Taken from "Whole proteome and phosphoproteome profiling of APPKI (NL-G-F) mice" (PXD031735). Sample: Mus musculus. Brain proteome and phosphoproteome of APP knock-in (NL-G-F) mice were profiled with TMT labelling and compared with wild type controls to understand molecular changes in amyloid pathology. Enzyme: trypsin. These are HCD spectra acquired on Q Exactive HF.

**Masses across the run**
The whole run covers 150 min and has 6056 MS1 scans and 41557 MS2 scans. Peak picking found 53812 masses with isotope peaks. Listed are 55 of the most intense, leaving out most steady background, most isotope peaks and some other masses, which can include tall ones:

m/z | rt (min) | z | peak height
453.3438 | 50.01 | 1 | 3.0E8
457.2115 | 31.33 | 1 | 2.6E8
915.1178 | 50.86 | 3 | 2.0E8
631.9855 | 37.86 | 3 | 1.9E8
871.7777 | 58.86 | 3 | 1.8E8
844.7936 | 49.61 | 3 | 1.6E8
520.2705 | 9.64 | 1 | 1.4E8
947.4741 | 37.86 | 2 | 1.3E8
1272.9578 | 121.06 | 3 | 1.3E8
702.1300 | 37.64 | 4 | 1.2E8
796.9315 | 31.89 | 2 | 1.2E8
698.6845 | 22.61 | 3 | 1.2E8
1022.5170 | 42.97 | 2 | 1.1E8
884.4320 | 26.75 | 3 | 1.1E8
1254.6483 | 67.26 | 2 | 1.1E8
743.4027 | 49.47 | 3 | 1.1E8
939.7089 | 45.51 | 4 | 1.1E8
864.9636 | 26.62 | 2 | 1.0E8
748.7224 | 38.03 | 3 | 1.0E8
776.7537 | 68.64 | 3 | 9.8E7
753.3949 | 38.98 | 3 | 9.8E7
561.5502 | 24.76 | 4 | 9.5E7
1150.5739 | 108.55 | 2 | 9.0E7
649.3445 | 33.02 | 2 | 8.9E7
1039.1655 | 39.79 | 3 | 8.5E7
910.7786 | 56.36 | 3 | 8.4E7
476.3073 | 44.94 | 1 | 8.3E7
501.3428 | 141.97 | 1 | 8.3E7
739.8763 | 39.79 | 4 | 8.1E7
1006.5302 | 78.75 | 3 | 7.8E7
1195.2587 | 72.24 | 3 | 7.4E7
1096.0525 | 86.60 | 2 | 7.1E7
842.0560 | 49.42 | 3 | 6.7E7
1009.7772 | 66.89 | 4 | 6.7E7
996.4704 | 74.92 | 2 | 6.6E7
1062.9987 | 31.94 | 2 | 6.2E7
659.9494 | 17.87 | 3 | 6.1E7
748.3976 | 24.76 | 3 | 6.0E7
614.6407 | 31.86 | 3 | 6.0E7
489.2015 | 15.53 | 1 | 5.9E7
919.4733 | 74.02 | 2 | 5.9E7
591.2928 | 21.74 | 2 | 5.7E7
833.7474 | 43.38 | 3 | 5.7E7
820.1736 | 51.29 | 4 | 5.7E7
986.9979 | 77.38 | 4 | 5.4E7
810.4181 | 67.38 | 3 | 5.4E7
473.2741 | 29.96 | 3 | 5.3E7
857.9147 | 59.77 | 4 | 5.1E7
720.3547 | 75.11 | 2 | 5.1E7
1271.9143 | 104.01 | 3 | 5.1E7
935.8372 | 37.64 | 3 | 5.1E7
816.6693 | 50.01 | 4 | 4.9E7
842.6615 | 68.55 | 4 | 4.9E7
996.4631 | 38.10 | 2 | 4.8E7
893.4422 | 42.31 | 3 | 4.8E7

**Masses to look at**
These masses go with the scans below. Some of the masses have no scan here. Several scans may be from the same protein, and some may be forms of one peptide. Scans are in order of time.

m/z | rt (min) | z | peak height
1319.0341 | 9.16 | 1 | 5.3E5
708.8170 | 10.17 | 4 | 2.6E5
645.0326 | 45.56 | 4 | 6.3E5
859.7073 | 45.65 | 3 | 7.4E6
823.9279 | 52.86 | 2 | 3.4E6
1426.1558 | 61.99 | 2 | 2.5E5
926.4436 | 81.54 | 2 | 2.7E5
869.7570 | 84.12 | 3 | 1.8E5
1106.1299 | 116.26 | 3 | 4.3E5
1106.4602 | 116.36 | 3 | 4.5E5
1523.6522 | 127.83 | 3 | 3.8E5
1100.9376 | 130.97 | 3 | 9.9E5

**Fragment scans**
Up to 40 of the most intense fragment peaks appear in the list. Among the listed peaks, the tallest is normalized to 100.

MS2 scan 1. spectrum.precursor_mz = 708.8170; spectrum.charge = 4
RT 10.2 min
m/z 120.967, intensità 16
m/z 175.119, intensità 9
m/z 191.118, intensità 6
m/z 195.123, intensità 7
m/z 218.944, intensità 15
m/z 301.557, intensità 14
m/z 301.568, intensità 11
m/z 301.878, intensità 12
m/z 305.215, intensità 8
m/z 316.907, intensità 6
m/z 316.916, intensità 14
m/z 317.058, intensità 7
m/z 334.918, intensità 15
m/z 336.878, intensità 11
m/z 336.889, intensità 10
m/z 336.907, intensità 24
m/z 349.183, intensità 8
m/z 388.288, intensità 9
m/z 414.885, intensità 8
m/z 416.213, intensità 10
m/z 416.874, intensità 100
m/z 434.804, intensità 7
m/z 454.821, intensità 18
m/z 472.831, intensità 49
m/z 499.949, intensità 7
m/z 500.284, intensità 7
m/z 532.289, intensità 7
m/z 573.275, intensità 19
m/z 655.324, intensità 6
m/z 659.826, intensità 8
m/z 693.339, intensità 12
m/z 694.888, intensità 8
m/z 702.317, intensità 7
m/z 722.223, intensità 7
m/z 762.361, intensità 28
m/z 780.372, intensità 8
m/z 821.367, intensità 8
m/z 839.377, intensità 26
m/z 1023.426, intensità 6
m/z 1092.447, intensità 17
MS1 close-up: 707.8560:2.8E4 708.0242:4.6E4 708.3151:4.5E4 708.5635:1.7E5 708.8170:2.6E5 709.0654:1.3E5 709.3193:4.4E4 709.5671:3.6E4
Peptide: (tmtpro)-GSEDS(ph)PPK(tmtpro)HS(ph)SNHESHSSR via the M+2 peak
Match confidence: very weak
Close rivals: (tmtpro)-GSEDSPPK(tmtpro)HS(ph)S(ph)N(deam)HESHSSR via the M+1 peak [very weak]; (tmtpro)-GSEDS(ph)PPK(tmtpro)HSS(ph)NHESHSSR via the M+2 peak [very weak]; (tmtpro)-GSEDSPPK(tmtpro)HS(ph)S(ph)NHESHSSR via the M+2 peak [very weak]
From: Phosphatidylserine synthase 1 (Ptdss1, Q99LH2)
Peak identities (top candidate): 762.36 = b5-H3PO4, 839.38 = y7, 573.28 = y5, 693.34 = b4, 175.12 = y1, 694.89 = b8-H3PO4²⁺, 305.22 = whole tag, 821.37 = y7-H2O, 349.18 = y3, 702.32 = y6, 1023.43 = y9-NH3

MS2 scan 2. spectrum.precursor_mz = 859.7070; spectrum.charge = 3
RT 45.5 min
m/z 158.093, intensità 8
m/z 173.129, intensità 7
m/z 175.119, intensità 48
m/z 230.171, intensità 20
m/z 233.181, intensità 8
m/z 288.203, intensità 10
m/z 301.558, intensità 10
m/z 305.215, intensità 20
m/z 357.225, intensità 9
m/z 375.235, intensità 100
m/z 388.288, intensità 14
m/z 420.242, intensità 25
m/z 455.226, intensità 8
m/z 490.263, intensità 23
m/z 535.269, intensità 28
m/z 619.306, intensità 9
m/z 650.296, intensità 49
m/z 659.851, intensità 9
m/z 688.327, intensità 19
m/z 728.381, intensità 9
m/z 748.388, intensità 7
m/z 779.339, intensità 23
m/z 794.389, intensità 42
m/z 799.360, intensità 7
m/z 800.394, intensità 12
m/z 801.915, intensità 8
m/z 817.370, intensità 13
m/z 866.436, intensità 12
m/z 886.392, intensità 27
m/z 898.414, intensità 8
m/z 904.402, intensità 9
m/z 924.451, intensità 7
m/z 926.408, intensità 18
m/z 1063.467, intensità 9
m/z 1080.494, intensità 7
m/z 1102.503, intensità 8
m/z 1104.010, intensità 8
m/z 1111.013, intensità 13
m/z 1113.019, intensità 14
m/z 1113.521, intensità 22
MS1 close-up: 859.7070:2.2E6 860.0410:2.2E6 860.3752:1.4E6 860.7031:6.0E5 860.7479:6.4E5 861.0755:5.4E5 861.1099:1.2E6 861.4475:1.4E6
Peptide: (tmtpro)-DDDEFHK(tmtpro)S(ph)ES(ph)EDSIR
Match confidence: very strong
Close rivals: none
From: Sodium channel protein type 1 subunit alpha (Scn1a, A2APX8)
Peak identities: 375.24 = y3, 650.30 = b3, 175.12 = y1, 535.27 = b2, 420.24 = b1, 779.34 = b4, 490.26 = y4, 305.22 = whole tag, 688.33 = y6-H3PO4, 926.41 = b5, 817.37 = y7-H3PO4, 288.20 = y2, 1063.47 = b6, 357.23 = y3-H2O, 619.31 = y5, 898.41 = a5, 158.09 = y1-NH3, 748.39 = b7²⁺

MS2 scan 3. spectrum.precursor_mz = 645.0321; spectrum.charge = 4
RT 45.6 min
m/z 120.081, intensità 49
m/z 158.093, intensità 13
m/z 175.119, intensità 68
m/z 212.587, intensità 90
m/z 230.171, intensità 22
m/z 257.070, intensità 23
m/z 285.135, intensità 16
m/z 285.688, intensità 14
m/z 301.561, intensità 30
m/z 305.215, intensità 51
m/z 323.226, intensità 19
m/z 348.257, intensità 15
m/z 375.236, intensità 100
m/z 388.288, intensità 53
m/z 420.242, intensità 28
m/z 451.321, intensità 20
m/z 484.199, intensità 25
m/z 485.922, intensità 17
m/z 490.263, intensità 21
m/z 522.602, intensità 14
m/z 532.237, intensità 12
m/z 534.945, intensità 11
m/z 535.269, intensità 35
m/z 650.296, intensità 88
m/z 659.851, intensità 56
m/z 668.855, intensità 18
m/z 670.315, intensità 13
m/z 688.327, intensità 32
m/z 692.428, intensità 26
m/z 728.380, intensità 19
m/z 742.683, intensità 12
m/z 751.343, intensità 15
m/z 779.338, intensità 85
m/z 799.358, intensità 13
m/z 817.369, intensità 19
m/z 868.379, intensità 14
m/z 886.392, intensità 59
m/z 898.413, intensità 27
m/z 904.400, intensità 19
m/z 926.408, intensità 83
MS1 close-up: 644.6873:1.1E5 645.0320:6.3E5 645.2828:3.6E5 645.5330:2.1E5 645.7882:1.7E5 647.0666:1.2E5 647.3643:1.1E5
The same neutral mass as scan 2, in a different charge state and at about the same time. The peaks in common include that scan's b1, b2, b3, b4, b5, y1, y3 and y4.
Peptide: (tmtpro)-DDDEFHK(tmtpro)S(ph)ES(ph)EDSIR
Match confidence: very strong
Close rivals: none
From: Sodium channel protein type 1 subunit alpha (Scn1a, A2APX8)
Peak identities: 375.24 = y3, 650.30 = b3, 779.34 = b4, 926.41 = b5, 175.12 = y1, 305.22 = whole tag, 120.08 = imm F, 535.27 = b2, 688.33 = y6-H3PO4, 420.24 = b1, 898.41 = a5, 490.26 = y4, 817.37 = y7-H3PO4, 285.14 = FH internal, 751.34 = a4, 158.09 = y1-NH3, 532.24 = b6²⁺

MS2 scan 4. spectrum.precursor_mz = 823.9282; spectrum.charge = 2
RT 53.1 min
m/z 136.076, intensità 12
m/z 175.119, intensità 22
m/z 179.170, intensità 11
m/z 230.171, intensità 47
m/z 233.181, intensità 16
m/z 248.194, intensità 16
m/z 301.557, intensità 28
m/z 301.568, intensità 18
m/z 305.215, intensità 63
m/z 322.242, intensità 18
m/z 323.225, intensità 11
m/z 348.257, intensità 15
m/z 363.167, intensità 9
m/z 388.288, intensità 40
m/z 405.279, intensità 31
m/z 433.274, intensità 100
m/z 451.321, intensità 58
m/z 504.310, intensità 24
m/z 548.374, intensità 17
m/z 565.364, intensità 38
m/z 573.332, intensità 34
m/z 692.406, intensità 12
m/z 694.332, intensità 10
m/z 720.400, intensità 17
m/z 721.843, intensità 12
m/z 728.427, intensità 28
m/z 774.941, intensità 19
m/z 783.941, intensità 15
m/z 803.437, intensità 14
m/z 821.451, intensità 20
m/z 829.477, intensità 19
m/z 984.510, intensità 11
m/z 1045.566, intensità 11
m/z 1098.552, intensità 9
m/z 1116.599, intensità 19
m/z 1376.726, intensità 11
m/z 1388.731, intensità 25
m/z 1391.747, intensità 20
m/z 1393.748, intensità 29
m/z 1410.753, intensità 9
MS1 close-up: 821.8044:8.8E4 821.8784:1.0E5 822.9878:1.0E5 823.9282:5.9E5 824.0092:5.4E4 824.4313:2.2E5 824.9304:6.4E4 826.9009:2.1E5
Peptide: (tmtpro)-QAS(ph)FTYNK(tmtpro)
Match confidence: very strong
Close rivals: none
From: Sodium channel protein type 1 subunit alpha (Scn1a, A2APX8)
Peak identities: 433.27 = b1, 305.22 = whole tag, 451.32 = y1, 565.36 = y2, 573.33 = b3-H3PO4, 405.28 = a1, 728.43 = y3, 504.31 = b2, 821.45 = b5-H3PO4, 1116.60 = y7-H3PO4, 774.94 = p-H3PO4²⁺, 829.48 = y4, 720.40 = b4-H3PO4, 136.08 = imm Y, 984.51 = b6-H3PO4, 1045.57 = y6-H3PO4, 1098.55 = b7-H3PO4

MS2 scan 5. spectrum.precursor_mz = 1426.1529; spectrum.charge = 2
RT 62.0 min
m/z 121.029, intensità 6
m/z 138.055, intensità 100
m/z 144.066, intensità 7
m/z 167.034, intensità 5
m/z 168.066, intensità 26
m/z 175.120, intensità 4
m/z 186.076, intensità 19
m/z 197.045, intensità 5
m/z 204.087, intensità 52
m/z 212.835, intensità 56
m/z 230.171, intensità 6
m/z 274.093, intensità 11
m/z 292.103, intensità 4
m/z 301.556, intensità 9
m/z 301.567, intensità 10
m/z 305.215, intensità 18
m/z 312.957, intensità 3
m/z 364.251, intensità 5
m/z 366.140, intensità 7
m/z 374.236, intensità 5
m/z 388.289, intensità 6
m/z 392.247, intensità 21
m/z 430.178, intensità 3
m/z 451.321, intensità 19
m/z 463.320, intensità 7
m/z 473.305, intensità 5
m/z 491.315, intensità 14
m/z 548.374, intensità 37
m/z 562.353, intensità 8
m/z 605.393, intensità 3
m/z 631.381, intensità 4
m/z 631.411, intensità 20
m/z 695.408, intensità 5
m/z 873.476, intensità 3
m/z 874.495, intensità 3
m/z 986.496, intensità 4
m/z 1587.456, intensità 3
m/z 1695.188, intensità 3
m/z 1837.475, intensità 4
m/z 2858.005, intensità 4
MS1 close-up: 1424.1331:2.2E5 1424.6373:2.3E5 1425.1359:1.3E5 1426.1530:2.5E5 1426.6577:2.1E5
Peptide: (tmtpro)-SVAS(ph)NQSEM(ox)EYSSLQDM(ox)PK(tmtpro)
Match confidence: moderate
Close rivals: (tmtpro)-SVASNQSEM(ox)EYSS(ph)LQDM(ox)PK(tmtpro) [very weak]; (tmtpro)-SVASNQSEM(ox)EYS(ph)SLQDM(ox)PK(tmtpro) [very weak]; (tmtpro)-SVASNQS(ph)EM(ox)EYSSLQDM(ox)PK(tmtpro) [very weak]
Too few site-determining ions to place the modification firmly.
From: Cell cycle and apoptosis regulator protein 2 (Ccar2, Q8VDP4)
Peak identities (top candidate): 548.37 = y2, 392.25 = b1, 631.41 = y3-CH4SO, 451.32 = y1, 305.22 = whole tag, 491.32 = b2, 562.35 = b3, 463.32 = a2, 364.25 = a1, 473.31 = b2-H2O, 695.41 = y3, 873.48 = b6-H3PO4, 874.50 = y5-CH4SO

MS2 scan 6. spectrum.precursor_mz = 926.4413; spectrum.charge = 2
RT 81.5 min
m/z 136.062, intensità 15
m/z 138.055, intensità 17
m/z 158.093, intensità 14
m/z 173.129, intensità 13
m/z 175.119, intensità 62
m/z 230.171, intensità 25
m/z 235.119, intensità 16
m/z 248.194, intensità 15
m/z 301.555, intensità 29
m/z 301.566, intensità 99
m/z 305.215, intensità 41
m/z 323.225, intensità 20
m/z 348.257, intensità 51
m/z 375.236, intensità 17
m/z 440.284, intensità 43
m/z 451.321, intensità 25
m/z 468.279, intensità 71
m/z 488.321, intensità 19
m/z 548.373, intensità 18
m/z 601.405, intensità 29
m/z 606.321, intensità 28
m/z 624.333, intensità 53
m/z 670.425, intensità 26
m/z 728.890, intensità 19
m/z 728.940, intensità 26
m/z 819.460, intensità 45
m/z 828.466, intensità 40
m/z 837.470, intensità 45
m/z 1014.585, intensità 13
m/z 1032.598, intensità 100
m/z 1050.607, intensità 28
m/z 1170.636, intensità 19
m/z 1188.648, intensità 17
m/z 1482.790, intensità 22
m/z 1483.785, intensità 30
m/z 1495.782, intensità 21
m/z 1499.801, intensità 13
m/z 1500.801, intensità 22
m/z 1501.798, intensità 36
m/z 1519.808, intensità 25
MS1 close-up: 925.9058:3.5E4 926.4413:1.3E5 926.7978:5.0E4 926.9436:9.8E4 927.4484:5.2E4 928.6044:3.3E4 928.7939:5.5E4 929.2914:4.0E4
Peptide: (tmtpro)-YSS(ph)PHQS(ph)LLSIR
Match confidence: strong
Close rivals: none
From: Sodium channel protein type 1 subunit alpha (Scn1a, A2APX8)
Peak identities: 1032.60 = y9-H3PO4, 468.28 = b1, 175.12 = y1, 624.33 = b3-H3PO4, 440.28 = a1, 305.22 = whole tag, 601.41 = y5, 670.43 = y6-H3PO4, 488.32 = y4, 375.24 = y3, 158.09 = y1-NH3

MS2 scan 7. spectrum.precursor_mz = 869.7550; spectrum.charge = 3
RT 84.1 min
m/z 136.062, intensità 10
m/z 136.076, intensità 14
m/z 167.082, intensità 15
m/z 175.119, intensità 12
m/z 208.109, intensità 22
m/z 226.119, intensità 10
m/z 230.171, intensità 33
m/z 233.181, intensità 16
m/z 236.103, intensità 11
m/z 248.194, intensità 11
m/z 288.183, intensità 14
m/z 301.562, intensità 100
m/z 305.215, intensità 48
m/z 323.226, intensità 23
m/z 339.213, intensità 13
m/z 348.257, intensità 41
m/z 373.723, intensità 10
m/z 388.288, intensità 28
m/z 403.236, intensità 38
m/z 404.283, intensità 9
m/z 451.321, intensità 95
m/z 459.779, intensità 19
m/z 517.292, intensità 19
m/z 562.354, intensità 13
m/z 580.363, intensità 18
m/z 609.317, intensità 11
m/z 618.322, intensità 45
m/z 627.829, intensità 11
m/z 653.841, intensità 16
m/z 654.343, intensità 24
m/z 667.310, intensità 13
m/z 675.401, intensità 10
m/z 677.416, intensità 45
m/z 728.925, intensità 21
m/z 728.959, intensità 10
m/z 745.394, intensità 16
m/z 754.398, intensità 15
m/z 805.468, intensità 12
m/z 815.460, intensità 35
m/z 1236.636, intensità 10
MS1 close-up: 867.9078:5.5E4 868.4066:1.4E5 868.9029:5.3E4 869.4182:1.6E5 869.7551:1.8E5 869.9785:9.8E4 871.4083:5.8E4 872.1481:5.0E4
Peptide: (tmtpro)-NRFT(ph)IDSDAISASS(ph)PEK(tmtpro) via the M+1 peak
Match confidence: strong
Close rivals: none
From: Rho guanine nucleotide exchange factor TIAM1 (Tiam1, Q60610)
Peak identities: 451.32 = y1, 305.22 = whole tag, 618.32 = b8-H3PO4²⁺, 677.42 = y3, 403.24 = b4-H3PO4²⁺, 654.34 = b9-H3PO4²⁺+i, 459.78 = b5-H3PO4²⁺, 517.29 = b6-H3PO4²⁺, 580.36 = y2, 653.84 = b9-H3PO4²⁺, 288.18 = b2²⁺, 667.31 = b8²⁺, 562.35 = y2-H2O, 339.21 = y3²⁺, 805.47 = b4-H3PO4, 373.72 = y4-H3PO4²⁺

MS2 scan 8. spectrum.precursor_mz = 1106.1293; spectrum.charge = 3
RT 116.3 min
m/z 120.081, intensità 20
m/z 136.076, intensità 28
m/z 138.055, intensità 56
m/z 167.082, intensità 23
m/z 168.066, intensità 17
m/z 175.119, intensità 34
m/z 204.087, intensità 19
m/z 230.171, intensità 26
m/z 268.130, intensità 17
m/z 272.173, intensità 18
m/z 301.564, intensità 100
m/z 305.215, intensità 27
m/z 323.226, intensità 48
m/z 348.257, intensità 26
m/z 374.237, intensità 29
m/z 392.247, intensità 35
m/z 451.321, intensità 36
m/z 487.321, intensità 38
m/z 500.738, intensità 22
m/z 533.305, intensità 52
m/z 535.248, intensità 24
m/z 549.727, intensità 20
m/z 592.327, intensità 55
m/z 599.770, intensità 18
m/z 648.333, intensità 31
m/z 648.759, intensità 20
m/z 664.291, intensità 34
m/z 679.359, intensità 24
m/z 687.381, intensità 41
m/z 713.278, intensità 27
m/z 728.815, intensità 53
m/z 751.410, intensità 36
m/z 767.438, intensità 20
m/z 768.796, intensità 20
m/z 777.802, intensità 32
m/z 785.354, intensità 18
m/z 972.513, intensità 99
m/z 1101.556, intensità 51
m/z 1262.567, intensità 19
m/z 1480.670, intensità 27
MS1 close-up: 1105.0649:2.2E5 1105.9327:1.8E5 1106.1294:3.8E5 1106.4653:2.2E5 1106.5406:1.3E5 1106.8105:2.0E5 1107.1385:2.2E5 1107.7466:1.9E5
Peptide: [+304.2071]-ATDSHS[+79.9663]DS[+79.9663]EEELAAFC[+58.0055]PQLDDSTVAR
Match confidence: strong
Close rivals: none
From: Reticulophagy regulator 3 (Retreg3, Q9CQV4)
Peak identities: 592.33 = b3, 533.31 = y5, 1101.56 = y10, 175.12 = y1, 777.80 = b11-H3PO4²⁺, 648.33 = y6, 1480.67 = y13, 713.28 = b10-H3PO4²⁺, 305.22 = whole tag, 348.26 = a1, 679.36 = b4, 500.74 = b7-H3PO4²⁺, 120.08 = imm F, 648.76 = b9-H3PO4²⁺, 549.73 = b7²⁺, 1262.57 = y11

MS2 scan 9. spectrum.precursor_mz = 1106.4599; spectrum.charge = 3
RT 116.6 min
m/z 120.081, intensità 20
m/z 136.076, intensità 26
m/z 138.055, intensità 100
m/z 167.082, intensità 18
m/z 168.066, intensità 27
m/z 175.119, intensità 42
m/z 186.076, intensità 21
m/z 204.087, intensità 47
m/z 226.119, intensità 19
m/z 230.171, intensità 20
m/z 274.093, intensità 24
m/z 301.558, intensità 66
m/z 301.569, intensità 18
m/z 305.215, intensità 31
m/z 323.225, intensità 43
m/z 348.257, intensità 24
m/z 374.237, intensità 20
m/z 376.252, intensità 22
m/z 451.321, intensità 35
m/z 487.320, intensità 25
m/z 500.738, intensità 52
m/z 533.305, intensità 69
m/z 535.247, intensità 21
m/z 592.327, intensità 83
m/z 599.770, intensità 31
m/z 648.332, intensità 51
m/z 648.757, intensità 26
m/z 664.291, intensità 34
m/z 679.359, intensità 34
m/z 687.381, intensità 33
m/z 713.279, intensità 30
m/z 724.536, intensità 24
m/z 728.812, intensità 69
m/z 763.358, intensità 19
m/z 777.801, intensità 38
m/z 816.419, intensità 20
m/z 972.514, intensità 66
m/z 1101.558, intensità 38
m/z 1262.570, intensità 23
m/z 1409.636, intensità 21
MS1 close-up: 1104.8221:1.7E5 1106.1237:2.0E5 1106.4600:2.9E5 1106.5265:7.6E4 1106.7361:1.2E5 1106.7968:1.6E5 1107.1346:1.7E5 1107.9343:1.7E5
Peptide: [+304.2071]-ATDSHS[+79.9663]DS[+79.9663]EEELAAFC[+58.0055]PQLDDSTVAR via the M+1 peak
Match confidence: strong
Close rivals: none
From: Reticulophagy regulator 3 (Retreg3, Q9CQV4)
Peak identities: 592.33 = b3, 533.31 = y5, 500.74 = b7-H3PO4²⁺, 648.33 = y6, 175.12 = y1, 777.80 = b11-H3PO4²⁺, 1101.56 = y10, 679.36 = b4, 305.22 = whole tag, 713.28 = b10-H3PO4²⁺, 648.76 = b9-H3PO4²⁺, 348.26 = a1, 1262.57 = y11, 376.25 = b1, 1409.64 = y12, 120.08 = imm F, 816.42 = b5, 763.36 = y7, 226.12 = PQ internal

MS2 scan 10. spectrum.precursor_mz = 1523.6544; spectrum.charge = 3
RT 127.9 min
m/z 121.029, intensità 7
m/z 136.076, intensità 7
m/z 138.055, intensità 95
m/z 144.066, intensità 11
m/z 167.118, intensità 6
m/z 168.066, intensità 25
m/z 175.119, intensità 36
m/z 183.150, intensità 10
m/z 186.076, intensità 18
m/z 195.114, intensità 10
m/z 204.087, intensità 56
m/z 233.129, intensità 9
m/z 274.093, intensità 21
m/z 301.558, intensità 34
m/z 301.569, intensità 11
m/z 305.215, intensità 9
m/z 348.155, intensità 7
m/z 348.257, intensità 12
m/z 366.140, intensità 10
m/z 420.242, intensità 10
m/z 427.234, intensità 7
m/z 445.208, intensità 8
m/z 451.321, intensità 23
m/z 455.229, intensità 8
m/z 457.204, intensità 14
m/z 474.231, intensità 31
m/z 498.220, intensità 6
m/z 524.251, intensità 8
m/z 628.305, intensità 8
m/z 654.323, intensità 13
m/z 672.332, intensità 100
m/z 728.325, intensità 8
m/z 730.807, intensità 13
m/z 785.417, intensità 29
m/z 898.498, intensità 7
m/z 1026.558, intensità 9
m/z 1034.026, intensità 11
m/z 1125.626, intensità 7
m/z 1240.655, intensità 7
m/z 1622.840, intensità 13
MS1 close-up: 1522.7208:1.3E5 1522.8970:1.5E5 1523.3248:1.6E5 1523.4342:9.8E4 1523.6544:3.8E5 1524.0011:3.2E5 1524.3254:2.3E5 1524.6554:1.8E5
Peptide: [+304.2071]-DC[+58.0055]FPY[+79.9663]NN[+0.9840]YPDSDDDTEAPPPYSPIGDDVQLLPTPSDR
Match confidence: very weak
Close rivals: [+304.2071]-DC[+58.0055]FPY[+79.9663]N[+0.9840]NYPDSDDDTEAPPPYSPIGDDVQLLPTPSDR [very weak]; [+304.2071]-DC[+58.0055]FPYNNYPDS[+79.9663]DDDTEAPPPYSPIGDDVQLLPTPSDR via the M+1 peak [very weak]; [+304.2071]-DC[+58.0055]FPY[+79.9663]NNYPDSDDDTEAPPPYSPIGDDVQLLPTPSDR via the M+1 peak [very weak]
From: Rho GTPase-activating protein 5 (Arhgap5, P97393), if the peptide is right
Peak identities (top candidate): 672.33 = y6, 175.12 = y1, 474.23 = y4, 785.42 = y7, 457.20 = y4-NH3, 1622.84 = y15, 654.32 = y6-H2O, 1034.03 = y19²⁺, 420.24 = b1, 195.11 = PP internal, 305.22 = whole tag, 1026.56 = y9, 455.23 = PPPY internal, 445.21 = PPYS internal, 728.33 = b3, 1240.66 = y11, 898.50 = y8, 1125.63 = y10, 348.16 = PYS internal, 136.08 = imm Y, 498.22 = PIGDD internal, 167.12 = PP-CO internal

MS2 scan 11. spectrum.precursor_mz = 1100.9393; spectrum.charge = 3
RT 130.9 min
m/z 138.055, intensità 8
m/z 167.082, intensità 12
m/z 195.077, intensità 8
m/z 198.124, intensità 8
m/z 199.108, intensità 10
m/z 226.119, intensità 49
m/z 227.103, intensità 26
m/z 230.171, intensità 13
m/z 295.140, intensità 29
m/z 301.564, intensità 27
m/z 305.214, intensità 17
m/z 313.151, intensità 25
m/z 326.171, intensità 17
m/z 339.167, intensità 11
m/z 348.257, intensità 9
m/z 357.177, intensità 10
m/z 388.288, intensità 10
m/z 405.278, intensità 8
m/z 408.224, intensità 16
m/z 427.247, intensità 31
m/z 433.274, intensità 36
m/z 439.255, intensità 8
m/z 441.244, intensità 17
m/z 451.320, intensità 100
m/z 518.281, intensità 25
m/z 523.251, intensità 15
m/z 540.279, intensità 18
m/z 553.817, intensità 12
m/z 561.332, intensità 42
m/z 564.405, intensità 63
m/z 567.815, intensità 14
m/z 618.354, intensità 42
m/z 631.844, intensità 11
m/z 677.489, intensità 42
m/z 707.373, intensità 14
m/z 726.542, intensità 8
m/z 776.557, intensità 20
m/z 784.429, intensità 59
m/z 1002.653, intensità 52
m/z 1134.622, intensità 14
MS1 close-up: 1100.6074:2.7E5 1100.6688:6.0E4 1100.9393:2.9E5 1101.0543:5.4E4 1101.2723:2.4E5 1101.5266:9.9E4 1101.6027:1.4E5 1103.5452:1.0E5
Peptide: (tmtpro)-QQGPS(ph)PPGVQLDVAPQSLNPEVLLK(tmtpro) via the M+1 peak
Match confidence: strong
Close rivals: none
From: Bcl-2-like protein 13 (Bcl2l13, P59017)
Peak identities: 451.32 = y1, 564.41 = y2, 784.43 = b5-H3PO4, 1002.65 = y6, 226.12 = PQ internal, 618.35 = b3, 677.49 = y3, 561.33 = b2, 433.27 = b1, 295.14 = PQS-H2O internal, 227.10 = PE internal, 313.15 = PQS internal, 776.56 = y4, 540.28 = PQSLN internal, 326.17 = PEV internal, 305.21 = whole tag, 1134.62 = b9-H3PO4, 357.18 = QLD internal, 199.11 = PE-CO internal, 198.12 = PQ-CO internal, 405.28 = a1, 439.26 = PEVL internal

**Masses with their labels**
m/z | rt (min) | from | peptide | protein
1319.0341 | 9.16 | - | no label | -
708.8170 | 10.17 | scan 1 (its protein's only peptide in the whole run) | (tmtpro)-GSEDS(ph)PPK(tmtpro)HS(ph)SNHESHSSR via the M+2 peak (modification uncertain) | Ptdss1 (rests on one peptide)
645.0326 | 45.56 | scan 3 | (tmtpro)-DDDEFHK(tmtpro)S(ph)ES(ph)EDSIR | Scn1a
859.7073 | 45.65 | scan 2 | (tmtpro)-DDDEFHK(tmtpro)S(ph)ES(ph)EDSIR | Scn1a
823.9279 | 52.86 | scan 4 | (tmtpro)-QAS(ph)FTYNK(tmtpro) | Scn1a
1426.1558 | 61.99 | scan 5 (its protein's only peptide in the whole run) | (tmtpro)-SVAS(ph)NQSEM(ox)EYSSLQDM(ox)PK(tmtpro) (site uncertain) | Ccar2 (rests on one peptide)
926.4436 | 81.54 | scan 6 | (tmtpro)-YSS(ph)PHQS(ph)LLSIR | Scn1a
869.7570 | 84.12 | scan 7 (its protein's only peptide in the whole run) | (tmtpro)-NRFT(ph)IDSDAISASS(ph)PEK(tmtpro) via the M+1 peak | Tiam1 (rests on one peptide)
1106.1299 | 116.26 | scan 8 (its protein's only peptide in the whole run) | [+304.2071]-ATDSHS[+79.9663]DS[+79.9663]EEELAAFC[+58.0055]PQLDDSTVAR | Retreg3 (rests on one peptide)
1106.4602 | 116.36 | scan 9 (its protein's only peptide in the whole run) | [+304.2071]-ATDSHS[+79.9663]DS[+79.9663]EEELAAFC[+58.0055]PQLDDSTVAR via the M+1 peak | Retreg3 (rests on one peptide)
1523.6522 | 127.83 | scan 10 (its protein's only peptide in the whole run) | [+304.2071]-DC[+58.0055]FPY[+79.9663]NN[+0.9840]YPDSDDDTEAPPPYSPIGDDVQLLPTPSDR (only a guess) | Arhgap5, if the peptide is right (rests on one peptide)
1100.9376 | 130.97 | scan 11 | (tmtpro)-QQGPS(ph)PPGVQLDVAPQSLNPEVLLK(tmtpro) via the M+1 peak | Bcl2l13

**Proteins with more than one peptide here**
- Scans 2, 3, 4 and 6: 3 peptides of Sodium channel protein type 1 subunit alpha (Scn1a, A2APX8). These scans cover residues 516-530, 549-560 and 1937-1944 of its 2009 residues.